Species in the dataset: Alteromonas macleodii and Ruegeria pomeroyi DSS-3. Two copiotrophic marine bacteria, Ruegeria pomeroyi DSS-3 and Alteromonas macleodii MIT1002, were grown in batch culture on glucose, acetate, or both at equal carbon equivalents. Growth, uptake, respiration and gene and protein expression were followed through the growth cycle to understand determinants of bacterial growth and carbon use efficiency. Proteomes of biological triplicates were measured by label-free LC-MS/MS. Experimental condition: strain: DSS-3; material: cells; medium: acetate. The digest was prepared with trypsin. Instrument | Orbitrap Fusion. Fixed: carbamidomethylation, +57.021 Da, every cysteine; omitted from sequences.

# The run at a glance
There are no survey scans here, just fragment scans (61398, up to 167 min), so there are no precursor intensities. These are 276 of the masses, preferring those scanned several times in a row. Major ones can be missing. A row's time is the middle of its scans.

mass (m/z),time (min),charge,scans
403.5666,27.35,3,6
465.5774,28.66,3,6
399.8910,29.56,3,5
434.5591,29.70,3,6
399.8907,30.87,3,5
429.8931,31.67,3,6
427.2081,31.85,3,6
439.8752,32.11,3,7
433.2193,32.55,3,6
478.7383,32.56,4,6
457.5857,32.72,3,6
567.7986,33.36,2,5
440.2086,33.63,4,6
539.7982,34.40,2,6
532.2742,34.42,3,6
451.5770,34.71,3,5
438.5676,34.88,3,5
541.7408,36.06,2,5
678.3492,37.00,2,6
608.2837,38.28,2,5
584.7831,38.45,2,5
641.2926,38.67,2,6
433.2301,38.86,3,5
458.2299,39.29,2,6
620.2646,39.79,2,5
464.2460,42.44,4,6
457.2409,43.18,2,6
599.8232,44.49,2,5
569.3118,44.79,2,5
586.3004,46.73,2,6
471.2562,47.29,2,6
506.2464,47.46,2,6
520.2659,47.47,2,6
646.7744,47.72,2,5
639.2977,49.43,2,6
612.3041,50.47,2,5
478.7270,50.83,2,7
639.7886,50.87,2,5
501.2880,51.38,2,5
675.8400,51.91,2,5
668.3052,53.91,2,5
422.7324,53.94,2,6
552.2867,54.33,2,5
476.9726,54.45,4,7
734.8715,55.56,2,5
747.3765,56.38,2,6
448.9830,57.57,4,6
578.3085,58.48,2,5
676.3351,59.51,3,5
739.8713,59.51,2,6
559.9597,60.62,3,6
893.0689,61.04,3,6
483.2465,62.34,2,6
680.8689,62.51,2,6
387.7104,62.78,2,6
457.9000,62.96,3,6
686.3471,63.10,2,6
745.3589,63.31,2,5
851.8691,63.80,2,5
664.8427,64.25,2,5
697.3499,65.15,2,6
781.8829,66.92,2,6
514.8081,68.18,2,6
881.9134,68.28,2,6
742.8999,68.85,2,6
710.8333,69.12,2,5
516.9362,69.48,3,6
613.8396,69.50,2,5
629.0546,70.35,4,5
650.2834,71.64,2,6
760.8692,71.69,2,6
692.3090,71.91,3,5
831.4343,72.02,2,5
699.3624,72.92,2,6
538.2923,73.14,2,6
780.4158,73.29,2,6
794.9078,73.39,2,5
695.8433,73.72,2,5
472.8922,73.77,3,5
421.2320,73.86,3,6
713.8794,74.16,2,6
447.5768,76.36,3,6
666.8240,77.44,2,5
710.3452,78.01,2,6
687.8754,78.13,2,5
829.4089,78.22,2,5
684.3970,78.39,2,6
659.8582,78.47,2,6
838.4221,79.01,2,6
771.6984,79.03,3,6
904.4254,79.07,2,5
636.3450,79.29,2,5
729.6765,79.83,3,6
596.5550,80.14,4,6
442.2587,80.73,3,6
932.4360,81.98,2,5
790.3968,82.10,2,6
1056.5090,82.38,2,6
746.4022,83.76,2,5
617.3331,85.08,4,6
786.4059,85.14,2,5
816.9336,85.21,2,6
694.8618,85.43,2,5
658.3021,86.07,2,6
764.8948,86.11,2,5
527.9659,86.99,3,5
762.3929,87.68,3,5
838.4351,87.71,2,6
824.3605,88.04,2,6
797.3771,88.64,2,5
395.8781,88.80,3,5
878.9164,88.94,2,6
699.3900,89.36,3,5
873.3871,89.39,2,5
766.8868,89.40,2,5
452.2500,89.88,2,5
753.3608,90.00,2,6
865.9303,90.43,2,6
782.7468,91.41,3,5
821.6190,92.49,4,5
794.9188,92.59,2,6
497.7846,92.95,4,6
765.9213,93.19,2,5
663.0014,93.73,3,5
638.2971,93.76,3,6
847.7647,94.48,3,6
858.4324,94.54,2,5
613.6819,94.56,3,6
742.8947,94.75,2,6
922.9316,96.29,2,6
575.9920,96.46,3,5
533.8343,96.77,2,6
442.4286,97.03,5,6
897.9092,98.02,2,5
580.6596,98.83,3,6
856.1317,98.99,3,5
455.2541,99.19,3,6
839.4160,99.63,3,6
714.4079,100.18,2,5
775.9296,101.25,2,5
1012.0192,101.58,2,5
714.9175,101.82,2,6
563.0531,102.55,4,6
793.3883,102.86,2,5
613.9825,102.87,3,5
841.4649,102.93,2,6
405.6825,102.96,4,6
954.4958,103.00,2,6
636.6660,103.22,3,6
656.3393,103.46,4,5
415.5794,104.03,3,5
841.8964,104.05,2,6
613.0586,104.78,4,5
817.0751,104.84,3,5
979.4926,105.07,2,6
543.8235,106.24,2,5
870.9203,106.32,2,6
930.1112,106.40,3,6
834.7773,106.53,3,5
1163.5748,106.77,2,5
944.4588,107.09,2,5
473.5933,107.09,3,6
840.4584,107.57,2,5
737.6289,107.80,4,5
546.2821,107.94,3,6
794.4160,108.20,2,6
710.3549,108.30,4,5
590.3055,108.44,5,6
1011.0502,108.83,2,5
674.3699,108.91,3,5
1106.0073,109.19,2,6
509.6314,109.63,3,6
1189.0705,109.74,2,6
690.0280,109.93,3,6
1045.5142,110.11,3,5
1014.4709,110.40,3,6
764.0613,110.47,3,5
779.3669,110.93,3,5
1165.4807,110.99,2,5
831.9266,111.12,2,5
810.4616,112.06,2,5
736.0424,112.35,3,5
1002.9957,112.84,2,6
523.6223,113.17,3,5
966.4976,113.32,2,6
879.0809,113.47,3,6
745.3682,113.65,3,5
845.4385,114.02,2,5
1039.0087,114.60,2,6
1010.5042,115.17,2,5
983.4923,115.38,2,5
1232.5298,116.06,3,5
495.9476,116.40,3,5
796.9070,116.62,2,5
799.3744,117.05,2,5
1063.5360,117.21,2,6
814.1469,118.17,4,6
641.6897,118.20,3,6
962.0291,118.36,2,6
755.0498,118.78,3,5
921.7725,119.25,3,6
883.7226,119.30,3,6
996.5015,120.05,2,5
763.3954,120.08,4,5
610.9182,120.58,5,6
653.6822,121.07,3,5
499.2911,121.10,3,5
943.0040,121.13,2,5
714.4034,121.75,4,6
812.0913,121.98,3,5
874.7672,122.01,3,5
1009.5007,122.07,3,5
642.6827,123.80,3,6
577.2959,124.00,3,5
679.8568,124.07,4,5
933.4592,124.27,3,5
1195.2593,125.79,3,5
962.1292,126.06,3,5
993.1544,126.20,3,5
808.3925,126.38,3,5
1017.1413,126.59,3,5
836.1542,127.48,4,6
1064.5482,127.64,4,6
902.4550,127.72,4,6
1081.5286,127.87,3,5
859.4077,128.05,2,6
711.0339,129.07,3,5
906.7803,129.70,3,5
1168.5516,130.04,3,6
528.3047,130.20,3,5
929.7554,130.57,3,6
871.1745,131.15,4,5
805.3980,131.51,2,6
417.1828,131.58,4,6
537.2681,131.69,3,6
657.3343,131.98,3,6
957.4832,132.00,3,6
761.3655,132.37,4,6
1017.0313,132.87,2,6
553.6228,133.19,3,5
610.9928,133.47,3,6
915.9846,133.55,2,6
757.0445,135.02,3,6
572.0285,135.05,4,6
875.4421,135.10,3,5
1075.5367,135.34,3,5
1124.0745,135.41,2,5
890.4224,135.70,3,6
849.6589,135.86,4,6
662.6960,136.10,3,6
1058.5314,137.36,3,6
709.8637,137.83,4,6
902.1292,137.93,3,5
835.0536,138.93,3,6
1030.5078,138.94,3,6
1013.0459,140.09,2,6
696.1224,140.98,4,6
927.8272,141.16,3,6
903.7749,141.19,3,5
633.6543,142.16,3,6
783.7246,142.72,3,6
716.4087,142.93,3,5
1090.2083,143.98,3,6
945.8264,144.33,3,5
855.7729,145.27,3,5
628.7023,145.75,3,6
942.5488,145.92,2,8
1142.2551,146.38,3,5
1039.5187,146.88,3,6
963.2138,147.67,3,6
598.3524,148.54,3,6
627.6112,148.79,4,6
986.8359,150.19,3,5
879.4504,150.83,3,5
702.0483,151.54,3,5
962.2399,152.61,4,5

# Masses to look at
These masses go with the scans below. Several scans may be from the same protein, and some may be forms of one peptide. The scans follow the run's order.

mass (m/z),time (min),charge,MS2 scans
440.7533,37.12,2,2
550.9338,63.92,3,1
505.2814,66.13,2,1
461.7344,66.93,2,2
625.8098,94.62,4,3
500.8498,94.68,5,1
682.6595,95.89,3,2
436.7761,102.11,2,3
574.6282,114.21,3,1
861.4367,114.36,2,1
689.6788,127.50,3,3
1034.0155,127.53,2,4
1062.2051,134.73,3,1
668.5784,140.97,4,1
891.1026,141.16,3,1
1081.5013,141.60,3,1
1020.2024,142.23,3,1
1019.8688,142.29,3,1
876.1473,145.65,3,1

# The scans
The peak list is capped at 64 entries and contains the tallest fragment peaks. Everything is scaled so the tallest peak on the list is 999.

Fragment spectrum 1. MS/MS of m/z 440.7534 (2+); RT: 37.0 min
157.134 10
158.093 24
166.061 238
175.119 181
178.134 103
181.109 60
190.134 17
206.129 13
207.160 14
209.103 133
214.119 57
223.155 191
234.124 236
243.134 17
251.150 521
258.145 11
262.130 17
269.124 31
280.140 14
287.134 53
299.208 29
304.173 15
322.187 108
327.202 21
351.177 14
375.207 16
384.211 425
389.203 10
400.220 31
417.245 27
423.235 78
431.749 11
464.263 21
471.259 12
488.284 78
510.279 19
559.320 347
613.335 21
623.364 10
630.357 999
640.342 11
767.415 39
Peptide candidates:
* LHAAAIER (99%)
Source protein: Co-chaperone DjlA N-terminal domain-containing protein (SPO0452, Q5LW90)
Assignments: 158.093 y1-NH3, 175.119 y1, 181.109 internal HA-CO, 209.103 internal HA, 214.119 internal AAA, 223.155 a2, 243.134 internal IE, 251.150 b2, 280.140 internal HAA, 287.134 y2-NH3, 322.187 b3, 327.202 internal AAAI, 351.177 internal HAAA, 384.211 y7 2+, 400.220 y3-NH3, 417.245 y3, 431.749 prec-H2O 2+, 464.263 b5, 471.259 y4-NH3, 488.284 y4, 559.320 y5, 613.335 y6-NH3, 630.357 y6, 767.415 y7

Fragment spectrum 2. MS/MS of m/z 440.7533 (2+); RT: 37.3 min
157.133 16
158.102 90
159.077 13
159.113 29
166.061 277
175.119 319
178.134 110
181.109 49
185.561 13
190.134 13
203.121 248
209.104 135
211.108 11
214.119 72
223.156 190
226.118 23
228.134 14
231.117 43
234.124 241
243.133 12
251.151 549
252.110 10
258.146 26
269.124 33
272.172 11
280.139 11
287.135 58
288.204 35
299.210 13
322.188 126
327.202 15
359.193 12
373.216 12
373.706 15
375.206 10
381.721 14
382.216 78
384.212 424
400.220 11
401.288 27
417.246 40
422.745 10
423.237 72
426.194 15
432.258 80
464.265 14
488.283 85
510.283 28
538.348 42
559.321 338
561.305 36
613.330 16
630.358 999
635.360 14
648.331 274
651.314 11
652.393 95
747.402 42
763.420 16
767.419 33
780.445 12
The same precursor as scan 1 and at about the same time. Recurring here: scan 1's b5, y1, y3, y4, y5, y6, y7 and y7 2+.
Peptide candidates:
* LHAAAIER (99%)
Source protein: Co-chaperone DjlA N-terminal domain-containing protein (SPO0452, Q5LW90)
Assignments: 175.119 y1, 181.109 internal HA-CO, 209.104 internal HA, 214.119 internal AAA, 223.156 a2, 243.133 internal IE, 251.151 b2, 280.139 internal HAA, 287.135 y2-NH3, 322.188 b3, 327.202 internal AAAI, 384.212 y7 2+, 400.220 y3-NH3, 417.246 y3, 464.265 b5, 488.283 y4, 559.321 y5, 613.330 y6-NH3, 630.358 y6, 767.419 y7

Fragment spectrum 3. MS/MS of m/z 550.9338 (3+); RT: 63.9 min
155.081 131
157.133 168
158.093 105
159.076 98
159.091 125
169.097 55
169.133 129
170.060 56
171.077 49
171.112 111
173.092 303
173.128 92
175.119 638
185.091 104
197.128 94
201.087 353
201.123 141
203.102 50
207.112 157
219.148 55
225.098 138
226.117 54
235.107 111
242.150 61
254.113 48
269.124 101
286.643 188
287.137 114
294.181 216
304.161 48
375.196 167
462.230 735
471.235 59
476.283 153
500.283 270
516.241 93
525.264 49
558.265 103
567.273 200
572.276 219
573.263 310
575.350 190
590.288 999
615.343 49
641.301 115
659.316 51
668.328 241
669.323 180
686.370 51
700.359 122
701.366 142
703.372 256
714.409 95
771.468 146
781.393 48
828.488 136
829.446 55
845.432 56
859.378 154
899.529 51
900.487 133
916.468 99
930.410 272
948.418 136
Peptide candidates:
* FVSHSTMSAIQSAER (99%)
Source protein: Adenylate/guanylate cyclase (SPO0572, Q5LVX3)
Assignments: 158.093 y1-NH3, 159.076 internal SA, 175.119 y1, 219.148 a2, 225.098 internal SH, 242.150 internal IQ, 286.643 y5-H2O 2+, 287.137 y2-NH3, 304.161 y2, 375.196 y3, 462.230 y4, 471.235 b4, 558.265 b5, 572.276 y5-H2O, 573.263 y5-NH3, 590.288 y5, 641.301 b6-H2O, 659.316 b6, 703.372 y6, 859.378 b8-H2O, 930.410 b9-H2O, 948.418 b9
Looks chimeric with: EAAGPVVTLSR (2+), giving 201.087 b2, 476.283 y4, 525.264 b6, 575.350 y5, 771.468 y7, 828.488 y8, 899.529 y9

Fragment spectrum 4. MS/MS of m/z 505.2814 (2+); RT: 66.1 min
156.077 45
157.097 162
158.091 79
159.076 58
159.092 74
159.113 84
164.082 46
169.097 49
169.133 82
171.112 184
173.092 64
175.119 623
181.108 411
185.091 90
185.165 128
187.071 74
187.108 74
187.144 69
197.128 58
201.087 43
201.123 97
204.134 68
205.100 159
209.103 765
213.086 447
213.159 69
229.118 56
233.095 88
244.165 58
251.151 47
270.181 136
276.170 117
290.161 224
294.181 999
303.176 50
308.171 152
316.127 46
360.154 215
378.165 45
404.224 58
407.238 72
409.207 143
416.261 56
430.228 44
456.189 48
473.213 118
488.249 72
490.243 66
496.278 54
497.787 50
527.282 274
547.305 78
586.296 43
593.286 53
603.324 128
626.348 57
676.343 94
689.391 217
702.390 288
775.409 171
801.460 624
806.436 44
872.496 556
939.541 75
Peptide candidates:
* HAVVIWER (99%)
Source protein: Uncharacterized protein (SPO3627, Q5LMD7)
Assignments: 158.091 y1-NH3, 159.092 immonium W, 171.112 internal AV, 175.119 y1, 181.108 a2, 185.165 internal VI-CO, 209.103 b2, 213.159 internal VI, 270.181 internal AVV, 290.161 b3-H2O, 308.171 b3, 316.127 internal WE, 407.238 b4, 473.213 y3-NH3, 490.243 y3, 496.278 prec-H2O 2+, 586.296 y4-NH3, 603.324 y4, 702.390 y5, 801.460 y6, 872.496 y7
Looks chimeric with: VSSPTTHITALTGAR (3+), giving 187.108 b2, 303.176 y3, 404.224 y4, 689.391 y7, 939.541 y9

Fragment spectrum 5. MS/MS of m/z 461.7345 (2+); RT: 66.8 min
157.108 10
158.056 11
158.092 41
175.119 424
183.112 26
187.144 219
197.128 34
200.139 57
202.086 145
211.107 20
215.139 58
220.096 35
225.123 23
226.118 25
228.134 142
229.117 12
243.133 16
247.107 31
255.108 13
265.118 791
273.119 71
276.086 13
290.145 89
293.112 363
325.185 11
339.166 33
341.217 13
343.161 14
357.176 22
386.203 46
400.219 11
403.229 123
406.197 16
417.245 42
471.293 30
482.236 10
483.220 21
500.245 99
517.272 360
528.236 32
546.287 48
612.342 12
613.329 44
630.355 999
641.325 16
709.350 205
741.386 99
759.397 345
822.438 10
Peptide candidates:
* YELNIDR (99%)
Source protein: Co-chaperone DjlA N-terminal domain-containing protein (SPO0452, Q5LW90)
Assignments: 157.108 y1-H2O, 158.092 y1-NH3, 175.119 y1, 200.139 internal LN-CO, 225.123 internal EL-H2O, 228.134 internal LN, 229.117 internal ID, 243.133 internal EL, 265.118 a2, 273.119 y2-NH3, 290.145 y2, 293.112 b2, 339.166 internal ELN-H2O, 341.217 internal LNI, 343.161 internal NID, 357.176 internal ELN, 386.203 y3-NH3, 403.229 y3, 406.197 b3, 500.245 y4-NH3, 517.272 y4, 612.342 y5-H2O, 613.329 y5-NH3, 630.355 y5, 741.386 y6-H2O, 759.397 y6
Looks chimeric with: TLYELER (2+), giving 215.139 b2, 417.245 y3, 546.287 y4, 709.350 y5, 822.438 y6

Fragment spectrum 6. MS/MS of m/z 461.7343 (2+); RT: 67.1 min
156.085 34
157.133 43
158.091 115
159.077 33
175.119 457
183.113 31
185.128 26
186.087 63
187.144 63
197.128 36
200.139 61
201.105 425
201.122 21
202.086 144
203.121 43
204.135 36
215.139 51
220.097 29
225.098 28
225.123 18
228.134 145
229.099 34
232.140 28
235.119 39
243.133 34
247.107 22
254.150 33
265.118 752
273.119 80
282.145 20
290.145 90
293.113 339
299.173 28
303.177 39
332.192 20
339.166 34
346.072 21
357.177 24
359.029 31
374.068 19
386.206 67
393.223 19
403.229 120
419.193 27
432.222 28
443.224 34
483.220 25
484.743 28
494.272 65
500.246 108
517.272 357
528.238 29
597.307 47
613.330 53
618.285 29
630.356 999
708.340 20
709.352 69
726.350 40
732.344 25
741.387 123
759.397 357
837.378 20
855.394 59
The same precursor as scan 5 and at about the same time. Recurring here: that scan's b2, y1, y2, y3, y4, y5 and y6.
Peptide candidates:
* YELNIDR (99%)
Source protein: Co-chaperone DjlA N-terminal domain-containing protein (SPO0452, Q5LW90)
Assignments: 158.091 y1-NH3, 175.119 y1, 200.139 internal LN-CO, 215.139 internal EL-CO, 225.123 internal EL-H2O, 228.134 internal LN, 243.133 internal EL, 265.118 a2, 273.119 y2-NH3, 290.145 y2, 293.113 b2, 339.166 internal ELN-H2O, 357.177 internal ELN, 386.206 y3-NH3, 403.229 y3, 500.246 y4-NH3, 517.272 y4, 613.330 y5-NH3, 630.356 y5, 741.387 y6-H2O, 759.397 y6

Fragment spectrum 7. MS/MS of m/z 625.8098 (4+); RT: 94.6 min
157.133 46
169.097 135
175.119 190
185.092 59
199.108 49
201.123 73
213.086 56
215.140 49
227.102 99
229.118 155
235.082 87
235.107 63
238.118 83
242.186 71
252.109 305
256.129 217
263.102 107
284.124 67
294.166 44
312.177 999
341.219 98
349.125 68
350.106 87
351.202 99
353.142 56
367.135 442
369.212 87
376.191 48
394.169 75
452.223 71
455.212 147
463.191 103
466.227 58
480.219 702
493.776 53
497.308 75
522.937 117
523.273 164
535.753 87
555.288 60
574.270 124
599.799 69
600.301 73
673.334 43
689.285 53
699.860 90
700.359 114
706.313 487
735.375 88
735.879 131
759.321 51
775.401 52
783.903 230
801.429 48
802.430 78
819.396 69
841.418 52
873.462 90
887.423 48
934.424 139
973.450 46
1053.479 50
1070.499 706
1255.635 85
Peptide candidates:
* NHDLPEIDPASLKPGENVFDHR (99%)
Source protein: ATPase MipZ (SPO0689, Q5LVL1)
Assignments: 169.097 internal PA, 175.119 y1, 185.092 internal DP-CO, 199.108 internal PE-CO, 201.123 internal SL, 213.086 internal DP, 227.102 internal PE, 229.118 internal DL, 235.082 b2-NH3, 235.107 internal FD-CO, 238.118 internal PAS-H2O, 242.186 internal LK, 252.109 b2, 256.129 internal PAS, 263.102 internal FD, 284.124 internal DPA, 294.166 y2-H2O, 312.177 y2, 349.125 b3-H2O, 350.106 b3-NH3, 367.135 b3, 369.212 internal PASL, 452.223 a4, 455.212 internal DLPE, 463.191 b4-NH3, 480.219 b4, 497.308 internal PASLK, 522.937 y14 3+, 523.273 y14 3+ iso1, 535.753 y9 2+, 574.270 y4, 599.799 y10 2+, 600.301 y10 2+ iso1, 673.334 y5, 689.285 b6-NH3, 699.860 y12 2+, 700.359 y12 2+ iso1, 706.313 b6, 735.375 y13 2+, 735.879 y13 2+ iso1, 783.903 y14 2+, 819.396 b7, 841.418 y15 2+, 934.424 b8, 973.450 y8, 1053.479 y9-NH3, 1070.499 y9

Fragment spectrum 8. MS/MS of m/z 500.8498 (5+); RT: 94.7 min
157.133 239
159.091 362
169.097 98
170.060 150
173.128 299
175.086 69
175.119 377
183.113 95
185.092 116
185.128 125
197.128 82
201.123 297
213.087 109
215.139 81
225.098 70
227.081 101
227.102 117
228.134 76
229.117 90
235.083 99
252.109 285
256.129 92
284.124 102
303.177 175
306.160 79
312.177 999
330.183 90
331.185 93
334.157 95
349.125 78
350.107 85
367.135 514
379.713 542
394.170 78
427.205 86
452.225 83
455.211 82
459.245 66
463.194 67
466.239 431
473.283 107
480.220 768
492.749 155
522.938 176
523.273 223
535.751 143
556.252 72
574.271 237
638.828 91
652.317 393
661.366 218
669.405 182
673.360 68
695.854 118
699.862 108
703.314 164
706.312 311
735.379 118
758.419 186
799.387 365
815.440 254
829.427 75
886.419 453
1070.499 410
Same neutral mass as scan 7, at another charge and at about the same time. Recurring here: scan 7's y1, y2, y4, y9, y9 2+, y12 2+, y13 2+ and y14 3+.
Peptide candidates:
* NHDLPEIDPASLKPGENVFDHR (99%)
Source protein: ATPase MipZ (SPO0689, Q5LVL1)
Assignments: 175.119 y1, 235.083 b2-NH3, 252.109 b2, 256.129 internal PAS, 284.124 internal DPA, 312.177 y2, 349.125 b3-H2O, 350.107 b3-NH3, 367.135 b3, 427.205 y3, 452.225 a4, 455.211 internal DLPE, 463.194 b4-NH3, 480.220 b4, 522.938 y14 3+, 523.273 y14 3+ iso1, 535.751 y9 2+, 574.271 y4, 699.862 y12 2+, 706.312 b6, 735.379 y13 2+, 1070.499 y9

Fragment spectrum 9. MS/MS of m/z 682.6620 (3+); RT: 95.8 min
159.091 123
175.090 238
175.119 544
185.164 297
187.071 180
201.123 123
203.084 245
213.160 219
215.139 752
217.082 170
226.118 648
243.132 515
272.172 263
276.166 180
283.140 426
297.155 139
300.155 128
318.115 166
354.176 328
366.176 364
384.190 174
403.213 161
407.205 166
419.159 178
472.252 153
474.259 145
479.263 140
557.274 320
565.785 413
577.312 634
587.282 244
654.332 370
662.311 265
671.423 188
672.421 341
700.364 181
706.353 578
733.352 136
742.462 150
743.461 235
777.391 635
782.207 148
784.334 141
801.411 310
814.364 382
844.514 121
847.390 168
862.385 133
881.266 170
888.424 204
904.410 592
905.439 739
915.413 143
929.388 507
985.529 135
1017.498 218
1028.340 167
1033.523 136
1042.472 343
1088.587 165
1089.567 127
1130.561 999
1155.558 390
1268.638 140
Peptide candidates:
* LEADSDFILIDCPGSHTR (90%)
Source protein: ATPase MipZ (SPO0689, Q5LVL1)
Assignments: 175.119 y1, 215.139 a2, 243.132 b2, 276.166 y2, 557.274 y5, 654.332 y6, 814.364 y7, 929.388 y8, 1042.472 y9, 1155.558 y10, 1268.638 y11
Looks chimeric with: MADTPGQTLPQQAEGLMTR (3+), giving 203.084 b2, 407.205 y3, 419.159 b4, 577.312 y5, 706.353 y6, 777.391 y7, 1130.561 y10

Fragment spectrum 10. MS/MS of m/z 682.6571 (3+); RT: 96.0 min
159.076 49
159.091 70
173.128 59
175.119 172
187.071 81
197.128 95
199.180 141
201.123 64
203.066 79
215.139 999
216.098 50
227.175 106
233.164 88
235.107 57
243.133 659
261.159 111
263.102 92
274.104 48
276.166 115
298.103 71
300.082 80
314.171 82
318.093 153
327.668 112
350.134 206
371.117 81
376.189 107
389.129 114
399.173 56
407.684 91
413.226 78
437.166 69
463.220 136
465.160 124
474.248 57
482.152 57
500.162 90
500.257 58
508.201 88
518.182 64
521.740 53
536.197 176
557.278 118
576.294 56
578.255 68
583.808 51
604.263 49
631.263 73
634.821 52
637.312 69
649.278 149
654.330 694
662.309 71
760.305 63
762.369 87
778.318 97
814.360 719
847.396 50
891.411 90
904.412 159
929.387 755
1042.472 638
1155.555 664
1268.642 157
The same precursor as scan 9 and at about the same time. Recurring here: that scan's y2, y5, y6, y7, y8, y9, y10 and y11.
Peptide candidates:
* LEADSDFILIDCPGSHTR (99%)
Source protein: ATPase MipZ (SPO0689, Q5LVL1)
Assignments: 159.076 internal AD-CO, 175.119 y1, 187.071 internal AD, 199.180 internal IL-CO, 203.066 internal DS, 215.139 a2, 227.175 internal IL, 233.164 internal FI-CO, 235.107 internal DF-CO, 243.133 b2, 261.159 internal FI, 263.102 internal DF, 274.104 internal ADS, 276.166 y2, 300.082 internal DSD-H2O, 314.171 b3, 318.093 internal DSD, 327.668 y6 2+, 350.134 internal SDF, 376.189 internal DFI, 389.129 internal ADSD, 399.173 y7-NH3 2+, 407.684 y7 2+, 413.226 y3, 463.220 internal SDFI, 465.160 internal DSDF, 500.257 y4, 521.740 y9 2+, 557.278 y5, 634.821 y11 2+, 654.330 y6, 778.318 b7, 814.360 y7, 891.411 b8, 929.387 y8, 1042.472 y9, 1155.555 y10, 1268.642 y11

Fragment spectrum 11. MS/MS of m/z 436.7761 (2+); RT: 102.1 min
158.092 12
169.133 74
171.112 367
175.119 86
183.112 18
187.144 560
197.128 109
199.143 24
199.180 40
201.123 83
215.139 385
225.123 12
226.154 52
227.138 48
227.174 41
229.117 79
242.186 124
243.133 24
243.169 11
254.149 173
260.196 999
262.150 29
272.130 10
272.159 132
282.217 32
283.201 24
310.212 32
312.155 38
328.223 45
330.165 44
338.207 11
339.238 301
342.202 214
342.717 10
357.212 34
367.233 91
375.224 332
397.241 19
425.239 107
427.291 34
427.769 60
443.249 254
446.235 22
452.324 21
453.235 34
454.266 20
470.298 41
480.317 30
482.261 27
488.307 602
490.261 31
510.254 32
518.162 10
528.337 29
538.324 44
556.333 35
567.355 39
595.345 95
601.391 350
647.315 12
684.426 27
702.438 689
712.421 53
Peptide candidates:
* GLTLLDLK (99%)
Source protein: ATPase MipZ (SPO0689, Q5LVL1)
Assignments: 171.112 b2, 187.144 internal LT-CO, 197.128 internal LT-H2O, 199.180 internal LL-CO, 201.123 internal LD-CO, 215.139 internal LT, 227.174 internal LL, 229.117 internal LD, 242.186 y2-H2O, 243.169 y2-NH3, 254.149 b3-H2O, 260.196 y2, 272.159 b3, 310.212 internal LTL-H2O, 328.223 internal LTL, 342.202 internal LLD, 342.717 y6-H2O 2+, 357.212 y3-H2O, 367.233 b4-H2O, 375.224 y3, 427.769 prec-H2O 2+, 443.249 internal TLLD, 470.298 y4-H2O, 480.317 b5-H2O, 488.307 y4, 595.345 b6-H2O, 601.391 y5, 684.426 y6-H2O, 702.438 y6

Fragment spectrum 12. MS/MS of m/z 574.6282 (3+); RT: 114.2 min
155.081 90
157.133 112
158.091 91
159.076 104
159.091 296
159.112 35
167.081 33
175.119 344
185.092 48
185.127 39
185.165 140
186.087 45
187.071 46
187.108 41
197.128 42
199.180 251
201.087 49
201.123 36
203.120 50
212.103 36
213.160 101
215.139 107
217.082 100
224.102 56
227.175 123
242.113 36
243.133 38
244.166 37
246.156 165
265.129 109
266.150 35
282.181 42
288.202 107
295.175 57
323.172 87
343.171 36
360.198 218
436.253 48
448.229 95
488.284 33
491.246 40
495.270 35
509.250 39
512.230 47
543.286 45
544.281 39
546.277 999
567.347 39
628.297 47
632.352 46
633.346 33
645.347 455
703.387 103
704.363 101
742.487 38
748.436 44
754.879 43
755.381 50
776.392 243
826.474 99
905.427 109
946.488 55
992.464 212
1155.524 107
Peptide candidates:
* ILGPSVYSEMVWNAR (99%)
Source protein: ATPase MipZ (SPO0689, Q5LVL1)
Assignments: 155.081 internal GP, 158.091 y1-NH3, 159.091 immonium W, 159.112 internal SV-CO, 167.081 internal PS-H2O, 175.119 y1, 185.092 internal PS, 186.087 internal NA, 187.108 internal SV, 199.180 a2, 217.082 internal SE, 224.102 internal GPS-H2O, 227.175 b2, 242.113 internal GPS, 246.156 y2, 265.129 y4-NH3 2+, 323.172 y5 2+, 343.171 y3-NH3, 360.198 y3, 546.277 y4, 567.347 b6, 645.347 y5, 776.392 y6, 905.427 y7, 946.488 b9, 992.464 y8, 1155.524 y9

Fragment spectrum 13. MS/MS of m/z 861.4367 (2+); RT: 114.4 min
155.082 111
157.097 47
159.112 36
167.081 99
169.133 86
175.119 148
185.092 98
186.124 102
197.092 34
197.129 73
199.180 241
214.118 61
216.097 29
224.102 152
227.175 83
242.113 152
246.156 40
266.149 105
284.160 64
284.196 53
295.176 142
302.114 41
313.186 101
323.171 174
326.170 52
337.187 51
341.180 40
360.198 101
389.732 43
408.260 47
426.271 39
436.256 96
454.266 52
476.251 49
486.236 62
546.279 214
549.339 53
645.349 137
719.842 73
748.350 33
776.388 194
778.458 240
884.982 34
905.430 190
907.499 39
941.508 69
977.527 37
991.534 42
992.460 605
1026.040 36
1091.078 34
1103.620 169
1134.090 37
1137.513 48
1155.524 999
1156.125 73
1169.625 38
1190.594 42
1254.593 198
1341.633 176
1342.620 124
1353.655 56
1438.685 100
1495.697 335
The same neutral mass as scan 12, at another charge and at about the same time. The peaks in common include scan 12's y2, y3, y4, y5, y6, y7, y8 and y9.
Peptide candidates:
* ILGPSVYSEMVWNAR (99%)
Source protein: ATPase MipZ (SPO0689, Q5LVL1)
Assignments: 155.082 internal GP, 157.097 internal PS-CO, 167.081 internal PS-H2O, 175.119 y1, 185.092 internal PS, 199.180 a2, 224.102 internal GPS-H2O, 227.175 b2, 242.113 internal GPS, 246.156 y2, 266.149 internal PSV-H2O, 284.160 internal PSV, 284.196 b3, 341.180 internal GPSV, 360.198 y3, 546.279 y4, 549.339 b6-H2O, 645.349 y5, 719.842 y12 2+, 748.350 y13 2+, 776.388 y6, 905.430 y7, 992.460 y8, 1137.513 y9-H2O, 1155.524 y9, 1254.593 y10, 1341.633 y11, 1438.685 y12, 1495.697 y13

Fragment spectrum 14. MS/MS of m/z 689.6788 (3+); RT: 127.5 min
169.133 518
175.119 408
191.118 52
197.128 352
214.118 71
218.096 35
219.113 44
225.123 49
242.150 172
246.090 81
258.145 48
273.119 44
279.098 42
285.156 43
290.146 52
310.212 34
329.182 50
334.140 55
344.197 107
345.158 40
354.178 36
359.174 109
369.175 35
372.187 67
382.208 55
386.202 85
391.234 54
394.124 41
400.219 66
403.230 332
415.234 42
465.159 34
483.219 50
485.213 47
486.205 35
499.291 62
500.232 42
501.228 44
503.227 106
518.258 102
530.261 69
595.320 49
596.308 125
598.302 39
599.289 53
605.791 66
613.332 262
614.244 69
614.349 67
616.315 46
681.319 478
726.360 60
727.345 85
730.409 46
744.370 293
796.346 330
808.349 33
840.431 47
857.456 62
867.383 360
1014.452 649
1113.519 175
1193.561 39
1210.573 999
Peptide candidates:
* IQSAVNMLPVFADYDIDR (99%)
Source protein: Co-chaperone DjlA N-terminal domain-containing protein (SPO0452, Q5LW90)
Assignments: 169.133 internal PV-CO, 175.119 y1, 191.118 internal FA-CO, 197.128 internal PV, 214.118 internal VN, 218.096 internal NM-CO, 219.113 internal FA, 225.123 b2-NH3, 242.150 b2, 246.090 internal NM, 258.145 internal SAV, 273.119 y2-NH3, 279.098 internal DY, 285.156 internal AVN, 290.146 y2, 310.212 internal LPV, 329.182 b3, 334.140 internal FAD, 344.197 internal PVF, 345.158 internal VNM, 359.174 internal NML, 372.187 internal SAVN, 382.208 b4-H2O, 386.202 y3-NH3, 394.124 internal DYD, 400.219 b4, 403.230 y3, 415.234 internal PVFA, 465.159 internal ADYD, 499.291 b5, 501.228 y4-NH3, 518.258 y4, 530.261 internal PVFAD, 595.320 b6-H2O, 596.308 b6-NH3, 605.791 y10 2+, 613.332 b6, 681.319 y5, 726.360 b7-H2O, 727.345 b7-NH3, 744.370 b7, 796.346 y6, 840.431 b8-NH3, 857.456 b8, 867.383 y7, 1014.452 y8, 1113.519 y9, 1210.573 y10

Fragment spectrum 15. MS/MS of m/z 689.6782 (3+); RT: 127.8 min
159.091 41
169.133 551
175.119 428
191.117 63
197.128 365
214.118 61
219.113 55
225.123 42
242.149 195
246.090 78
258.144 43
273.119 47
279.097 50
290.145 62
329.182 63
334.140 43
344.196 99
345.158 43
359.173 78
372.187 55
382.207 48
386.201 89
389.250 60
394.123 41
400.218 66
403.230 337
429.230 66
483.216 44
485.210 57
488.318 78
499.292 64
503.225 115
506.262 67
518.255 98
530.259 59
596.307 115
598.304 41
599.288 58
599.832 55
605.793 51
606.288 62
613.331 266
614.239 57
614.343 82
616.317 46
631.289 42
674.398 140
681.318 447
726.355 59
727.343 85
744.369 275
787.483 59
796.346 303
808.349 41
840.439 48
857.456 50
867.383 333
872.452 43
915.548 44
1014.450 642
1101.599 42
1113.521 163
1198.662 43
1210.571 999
Same precursor as scan 14 and at about the same time. Recurring here: scan 14's y4, y5, y6, y7, y8, y9, y10 and y10 2+.
Peptide candidates:
* IQSAVNMLPVFADYDIDR (99%)
Source protein: Co-chaperone DjlA N-terminal domain-containing protein (SPO0452, Q5LW90)
Assignments: 169.133 internal PV-CO, 175.119 y1, 191.117 internal FA-CO, 197.128 internal PV, 214.118 internal VN, 219.113 internal FA, 225.123 b2-NH3, 242.149 b2, 246.090 internal NM, 258.144 internal SAV, 273.119 y2-NH3, 279.097 internal DY, 290.145 y2, 329.182 b3, 334.140 internal FAD, 344.196 internal PVF, 345.158 internal VNM, 359.173 internal NML, 372.187 internal SAVN, 382.207 b4-H2O, 386.201 y3-NH3, 394.123 internal DYD, 400.218 b4, 403.230 y3, 518.255 y4, 530.259 internal PVFAD, 596.307 b6-NH3, 605.793 y10 2+, 613.331 b6, 681.318 y5, 726.355 b7-H2O, 727.343 b7-NH3, 744.369 b7, 796.346 y6, 857.456 b8, 867.383 y7, 1014.450 y8, 1113.521 y9, 1210.571 y10

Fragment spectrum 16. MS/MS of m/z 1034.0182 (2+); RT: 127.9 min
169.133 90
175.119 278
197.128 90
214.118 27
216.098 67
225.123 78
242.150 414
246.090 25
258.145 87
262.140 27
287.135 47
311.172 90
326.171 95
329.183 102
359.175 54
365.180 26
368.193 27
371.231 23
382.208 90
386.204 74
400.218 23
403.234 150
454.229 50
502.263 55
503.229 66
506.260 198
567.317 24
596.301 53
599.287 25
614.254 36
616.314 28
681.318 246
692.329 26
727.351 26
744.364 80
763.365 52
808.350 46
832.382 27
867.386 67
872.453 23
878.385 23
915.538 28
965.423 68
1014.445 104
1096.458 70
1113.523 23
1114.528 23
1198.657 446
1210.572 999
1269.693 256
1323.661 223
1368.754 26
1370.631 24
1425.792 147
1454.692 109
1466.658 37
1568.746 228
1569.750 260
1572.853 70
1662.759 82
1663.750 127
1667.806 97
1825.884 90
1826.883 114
The same neutral mass as scan 14, in a different charge state and at about the same time. Shared peaks include that scan's b7, y1, y3, y5, y7, y8, y9 and y10.
Peptide candidates:
* IQSAVNMLPVFADYDIDR (99%)
Source protein: Co-chaperone DjlA N-terminal domain-containing protein (SPO0452, Q5LW90)
Assignments: 169.133 internal PV-CO, 175.119 y1, 197.128 internal PV, 214.118 internal VN, 216.098 internal QS, 225.123 b2-NH3, 242.150 b2, 246.090 internal NM, 258.145 internal SAV, 287.135 internal QSA, 311.172 b3-H2O, 329.183 b3, 359.175 internal NML, 382.208 b4-H2O, 386.204 y3-NH3, 400.218 b4, 403.234 y3, 596.301 b6-NH3, 681.318 y5, 727.351 b7-NH3, 744.364 b7, 867.386 y7, 1014.445 y8, 1113.523 y9, 1114.528 y9 iso1, 1210.572 y10, 1323.661 y11, 1454.692 y12, 1568.746 y13, 1569.750 y13 iso1, 1667.806 y14, 1825.884 y16, 1826.883 y16 iso1

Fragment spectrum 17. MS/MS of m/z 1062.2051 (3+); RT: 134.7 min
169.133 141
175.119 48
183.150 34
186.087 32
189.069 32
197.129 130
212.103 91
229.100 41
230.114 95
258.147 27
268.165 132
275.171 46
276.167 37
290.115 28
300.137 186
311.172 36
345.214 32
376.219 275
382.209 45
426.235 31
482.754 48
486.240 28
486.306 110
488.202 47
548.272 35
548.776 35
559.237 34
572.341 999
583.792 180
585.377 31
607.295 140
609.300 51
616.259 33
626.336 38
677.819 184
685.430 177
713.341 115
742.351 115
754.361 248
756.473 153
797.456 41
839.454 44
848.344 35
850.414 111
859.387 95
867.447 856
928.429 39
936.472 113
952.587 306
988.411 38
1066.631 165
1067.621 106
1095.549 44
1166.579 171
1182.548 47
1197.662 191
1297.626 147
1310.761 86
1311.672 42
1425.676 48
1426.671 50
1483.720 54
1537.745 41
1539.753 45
Peptide candidates: not identified
Some peaks fit a peptide that may have been co-isolated: HGINNAFLPMAMGAGMTSAIMNPVALPVTQK (3+), giving 275.171 y2, 376.219 y3, 572.341 y5, 607.295 b6, 754.361 b7, 867.447 b8, 952.587 y9, 1066.631 y10, 1166.579 b11, 1197.662 y11, 1297.626 b12, 1425.676 b14

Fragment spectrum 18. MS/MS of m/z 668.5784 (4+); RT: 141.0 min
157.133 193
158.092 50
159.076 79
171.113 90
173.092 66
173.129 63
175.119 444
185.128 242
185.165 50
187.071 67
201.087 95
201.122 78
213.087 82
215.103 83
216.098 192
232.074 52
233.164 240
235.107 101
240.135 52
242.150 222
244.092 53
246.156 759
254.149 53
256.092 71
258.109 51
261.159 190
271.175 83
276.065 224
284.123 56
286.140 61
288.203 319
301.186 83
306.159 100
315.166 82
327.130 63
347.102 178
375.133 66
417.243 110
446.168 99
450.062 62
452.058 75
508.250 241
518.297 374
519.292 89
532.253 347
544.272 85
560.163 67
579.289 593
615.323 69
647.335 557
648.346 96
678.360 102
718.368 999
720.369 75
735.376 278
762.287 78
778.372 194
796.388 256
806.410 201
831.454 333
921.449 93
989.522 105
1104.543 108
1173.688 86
Peptide candidates:
* LFETAYALACDVAAADGTLAETELR (90%)
Source protein: Co-chaperone DjlA N-terminal domain-containing protein (SPO0452, Q5LW90)
Assignments: 157.133 internal AL-CO, 158.092 y1-NH3, 159.076 internal GT, 171.113 internal VA, 173.092 internal TA, 175.119 y1, 185.128 internal AL, 187.071 internal AD, 201.087 internal AE, 215.103 internal DV, 232.074 internal AC, 233.164 a2, 235.107 internal AY, 242.150 internal VAA, 244.092 internal ADG, 258.109 internal AAD, 261.159 b2, 271.175 y2-NH3, 276.065 internal CD, 286.140 internal DVA, 288.203 y2, 315.166 y5-H2O 2+, 347.102 internal ACD, 375.133 internal CDV, 417.243 y3, 446.168 internal ACDV, 518.297 y4, 544.272 b5-H2O, 579.289 y11-H2O 2+, 647.335 y5, 718.368 y6, 778.372 b7-H2O, 796.388 b7, 831.454 y7, 989.522 y9, 1104.543 y10

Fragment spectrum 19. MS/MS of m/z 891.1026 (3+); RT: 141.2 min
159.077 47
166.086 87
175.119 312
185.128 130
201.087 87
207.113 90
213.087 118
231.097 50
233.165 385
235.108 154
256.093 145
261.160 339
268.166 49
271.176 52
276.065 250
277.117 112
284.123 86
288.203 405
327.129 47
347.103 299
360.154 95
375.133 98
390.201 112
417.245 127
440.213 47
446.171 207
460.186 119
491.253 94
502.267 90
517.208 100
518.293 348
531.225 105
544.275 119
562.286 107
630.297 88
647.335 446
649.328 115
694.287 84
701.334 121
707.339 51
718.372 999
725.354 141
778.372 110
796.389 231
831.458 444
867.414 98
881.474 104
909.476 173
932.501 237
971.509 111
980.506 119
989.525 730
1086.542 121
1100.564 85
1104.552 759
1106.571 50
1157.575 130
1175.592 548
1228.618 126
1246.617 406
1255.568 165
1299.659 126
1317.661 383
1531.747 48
The same neutral mass as scan 18, in a different charge state and at about the same time. Recurring here: scan 18's y2, y3, y4, y5, y6, y7, y9 and y10.
Peptide candidates:
* LFETAYALACDVAAADGTLAETELR (99%)
Source protein: Co-chaperone DjlA N-terminal domain-containing protein (SPO0452, Q5LW90)
Assignments: 159.077 internal GT, 175.119 y1, 185.128 internal AL, 201.087 internal AE, 207.113 internal AY-CO, 213.087 internal ET-H2O, 231.097 internal ET, 233.165 a2, 235.108 internal AY, 261.160 b2, 271.176 y2-NH3, 276.065 internal CD, 277.117 internal FE, 288.203 y2, 347.103 internal ACD, 375.133 internal CDV, 390.201 b3, 417.245 y3, 446.171 internal ACDV, 460.186 internal LACD, 491.253 b4, 518.293 y4, 544.275 b5-H2O, 562.286 b5, 647.335 y5, 707.339 b6-H2O, 718.372 y6, 725.354 b6, 778.372 b7-H2O, 796.389 b7, 831.458 y7, 881.474 a8, 909.476 b8, 932.501 y8, 971.509 y9-H2O, 980.506 b9, 989.525 y9, 1086.542 y10-H2O, 1104.552 y10, 1157.575 y11-H2O, 1175.592 y11, 1228.618 y12-H2O, 1246.617 y12, 1255.568 b11, 1299.659 y13-H2O, 1317.661 y13, 1531.747 y15

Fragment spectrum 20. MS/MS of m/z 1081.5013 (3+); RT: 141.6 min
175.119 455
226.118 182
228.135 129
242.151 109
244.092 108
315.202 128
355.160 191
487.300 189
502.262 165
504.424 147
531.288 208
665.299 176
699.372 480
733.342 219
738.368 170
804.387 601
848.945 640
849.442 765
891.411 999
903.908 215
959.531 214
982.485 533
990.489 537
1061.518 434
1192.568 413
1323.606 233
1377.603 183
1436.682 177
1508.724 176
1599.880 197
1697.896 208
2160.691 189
Peptide candidates:
* TEQPTHPMTPQDCLVAIMMAVSASDENIR (90%)
Source protein: Co-chaperone DjlA N-terminal domain-containing protein (SPO0452, Q5LW90)
Assignments: 175.119 y1, 226.118 internal QP, 228.135 internal NI, 244.092 internal QD, 355.160 internal EQP, 531.288 y4, 733.342 y6, 804.387 y7, 891.411 y8, 903.908 b16 2+, 990.489 y9, 1061.518 y10, 1192.568 y11, 1323.606 y12, 1436.682 y13

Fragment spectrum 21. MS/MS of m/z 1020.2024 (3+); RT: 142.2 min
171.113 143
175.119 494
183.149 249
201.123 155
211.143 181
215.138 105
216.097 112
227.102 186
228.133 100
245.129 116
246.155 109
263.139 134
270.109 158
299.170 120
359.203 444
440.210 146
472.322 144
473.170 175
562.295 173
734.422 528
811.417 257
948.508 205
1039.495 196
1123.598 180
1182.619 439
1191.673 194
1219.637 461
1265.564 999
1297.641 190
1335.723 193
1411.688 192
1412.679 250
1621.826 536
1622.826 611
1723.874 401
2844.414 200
Peptide candidates:
* LSQVAHSLADTLVTPLNDSFVDFDLLAR picked at isotope +1 (90%)
Source protein: ATPase MipZ (SPO0689, Q5LVL1)
Assignments: 171.113 internal VA, 175.119 y1, 183.149 internal PL-CO, 201.123 b2, 211.143 internal PL, 215.138 internal TL, 216.097 internal SQ, 228.133 internal QV, 246.155 y2, 299.170 internal QVA, 359.203 y6-NH3 2+, 440.210 internal PLND, 472.322 y4, 562.295 b11 2+, 734.422 y6, 811.417 y14 2+, 948.508 y8, 1182.619 y10, 1219.637 b12-NH3, 1297.641 y11, 1335.723 b13, 1411.688 y12, 1412.679 y12 iso1, 1621.826 y14, 1622.826 y14 iso1

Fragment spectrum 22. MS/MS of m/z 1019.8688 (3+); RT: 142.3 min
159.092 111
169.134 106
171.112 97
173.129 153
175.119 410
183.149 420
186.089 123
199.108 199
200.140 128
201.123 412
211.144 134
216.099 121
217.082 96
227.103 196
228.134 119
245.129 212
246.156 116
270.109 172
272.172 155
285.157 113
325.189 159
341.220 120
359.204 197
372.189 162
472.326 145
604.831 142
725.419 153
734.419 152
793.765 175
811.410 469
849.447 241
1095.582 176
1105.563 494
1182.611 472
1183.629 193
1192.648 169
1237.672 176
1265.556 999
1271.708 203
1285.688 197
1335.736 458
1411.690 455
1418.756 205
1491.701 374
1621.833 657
Peptide candidates:
* LSQVAHSLADTLVTPLNDSFVDFDLLAR (90%)
Source protein: ATPase MipZ (SPO0689, Q5LVL1)
Assignments: 171.112 internal VA, 173.129 a2, 175.119 y1, 183.149 internal PL-CO, 199.108 internal TP, 200.140 internal QV-CO, 201.123 b2, 211.144 internal PL, 216.099 internal SQ, 217.082 internal DT, 228.134 internal QV, 246.156 y2, 325.189 internal PLN, 359.204 y6-NH3 2+, 472.326 y4, 734.419 y6, 811.410 y14 2+, 849.447 y7, 1095.582 y9, 1105.563 b11-H2O, 1182.611 y10, 1335.736 b13, 1411.690 y12, 1418.756 b14-H2O, 1621.833 y14

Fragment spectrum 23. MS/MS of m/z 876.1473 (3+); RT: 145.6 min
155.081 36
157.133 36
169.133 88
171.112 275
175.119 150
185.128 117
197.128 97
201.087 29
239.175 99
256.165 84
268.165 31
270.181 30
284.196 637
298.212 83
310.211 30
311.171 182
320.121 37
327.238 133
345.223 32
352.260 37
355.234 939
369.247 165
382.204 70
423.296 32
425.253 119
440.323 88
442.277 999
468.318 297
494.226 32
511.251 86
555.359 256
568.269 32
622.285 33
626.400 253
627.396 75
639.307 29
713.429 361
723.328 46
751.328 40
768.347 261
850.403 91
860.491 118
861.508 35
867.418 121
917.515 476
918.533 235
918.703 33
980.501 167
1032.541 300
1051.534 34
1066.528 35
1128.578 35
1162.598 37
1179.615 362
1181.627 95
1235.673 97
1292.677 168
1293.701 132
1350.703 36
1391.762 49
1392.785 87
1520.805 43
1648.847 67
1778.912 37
Peptide candidates:
* AVLAIPVNAEGAEVLFDGFSALPGLR (99%)
Source protein: Uncharacterized protein (SPO3627, Q5LMD7)
Assignments: 155.081 internal PG, 157.133 internal LA-CO, 169.133 internal PV-CO, 171.112 b2, 175.119 y1, 185.128 internal LA, 197.128 internal PV, 201.087 internal AE, 268.165 internal LPG, 284.196 b3, 298.212 internal LAI, 310.211 internal IPV, 311.171 internal PVN, 320.121 internal FDG, 327.238 a4, 345.223 y3, 355.234 b4, 425.253 y4-NH3, 440.323 a5, 442.277 y4, 468.318 b5, 511.251 internal PVNAE, 555.359 y5, 568.269 internal PVNAEG, 626.400 y6, 713.429 y7, 860.491 y8, 917.515 y9, 1032.541 y10, 1162.598 y11-NH3, 1179.615 y11, 1235.673 b13, 1391.762 y13, 1520.805 y14, 1648.847 y16

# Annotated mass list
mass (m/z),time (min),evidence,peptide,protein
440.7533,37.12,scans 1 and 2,LHAAAIER,Co-chaperone DjlA N-terminal domain-containing protein (Q5LW90)
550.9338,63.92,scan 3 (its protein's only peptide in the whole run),FVSHSTMSAIQSAER,Adenylate/guanylate cyclase (Q5LVX3) (rests on one peptide)
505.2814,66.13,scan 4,HAVVIWER,Uncharacterized protein (Q5LMD7)
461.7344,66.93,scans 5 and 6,YELNIDR,Co-chaperone DjlA N-terminal domain-containing protein (Q5LW90)
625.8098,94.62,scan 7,NHDLPEIDPASLKPGENVFDHR,ATPase MipZ (Q5LVL1)
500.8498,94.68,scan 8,NHDLPEIDPASLKPGENVFDHR,ATPase MipZ (Q5LVL1)
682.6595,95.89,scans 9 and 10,LEADSDFILIDCPGSHTR,ATPase MipZ (Q5LVL1)
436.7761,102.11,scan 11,GLTLLDLK,ATPase MipZ (Q5LVL1)
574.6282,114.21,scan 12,ILGPSVYSEMVWNAR,ATPase MipZ (Q5LVL1)
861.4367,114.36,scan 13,ILGPSVYSEMVWNAR,ATPase MipZ (Q5LVL1)
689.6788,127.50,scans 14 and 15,IQSAVNMLPVFADYDIDR,Co-chaperone DjlA N-terminal domain-containing protein (Q5LW90)
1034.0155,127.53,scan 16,IQSAVNMLPVFADYDIDR,Co-chaperone DjlA N-terminal domain-containing protein (Q5LW90)
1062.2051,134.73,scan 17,not assigned,-
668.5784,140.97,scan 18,LFETAYALACDVAAADGTLAETELR,Co-chaperone DjlA N-terminal domain-containing protein (Q5LW90)
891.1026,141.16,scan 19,LFETAYALACDVAAADGTLAETELR,Co-chaperone DjlA N-terminal domain-containing protein (Q5LW90)
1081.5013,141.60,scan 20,TEQPTHPMTPQDCLVAIMMAVSASDENIR,Co-chaperone DjlA N-terminal domain-containing protein (Q5LW90)
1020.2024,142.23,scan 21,LSQVAHSLADTLVTPLNDSFVDFDLLAR picked at isotope +1,ATPase MipZ (Q5LVL1)
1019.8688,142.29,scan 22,LSQVAHSLADTLVTPLNDSFVDFDLLAR,ATPase MipZ (Q5LVL1)
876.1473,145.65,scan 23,AVLAIPVNAEGAEVLFDGFSALPGLR,Uncharacterized protein (Q5LMD7)

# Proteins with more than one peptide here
- Scans 1, 2, 5, 6, 14, 15, 16, 18, 19 and 20: 5 peptides of Co-chaperone DjlA N-terminal domain-containing protein (SPO0452, Q5LW90). These scans cover residues 2-30, 37-54, 87-111 and 118-132 of its 140 residues.
- Scans 4 and 23: 2 peptides of Uncharacterized protein (SPO3627, Q5LMD7). These scans cover residues 118-143 and 157-164 of its 175 residues.
- Scans 7, 8, 9, 10, 11, 12, 13, 21 and 22: 5 peptides of ATPase MipZ (SPO0689, Q5LVL1). These scans cover residues 69-90, 98-143, 151-165 and 228-235 of its 269 residues.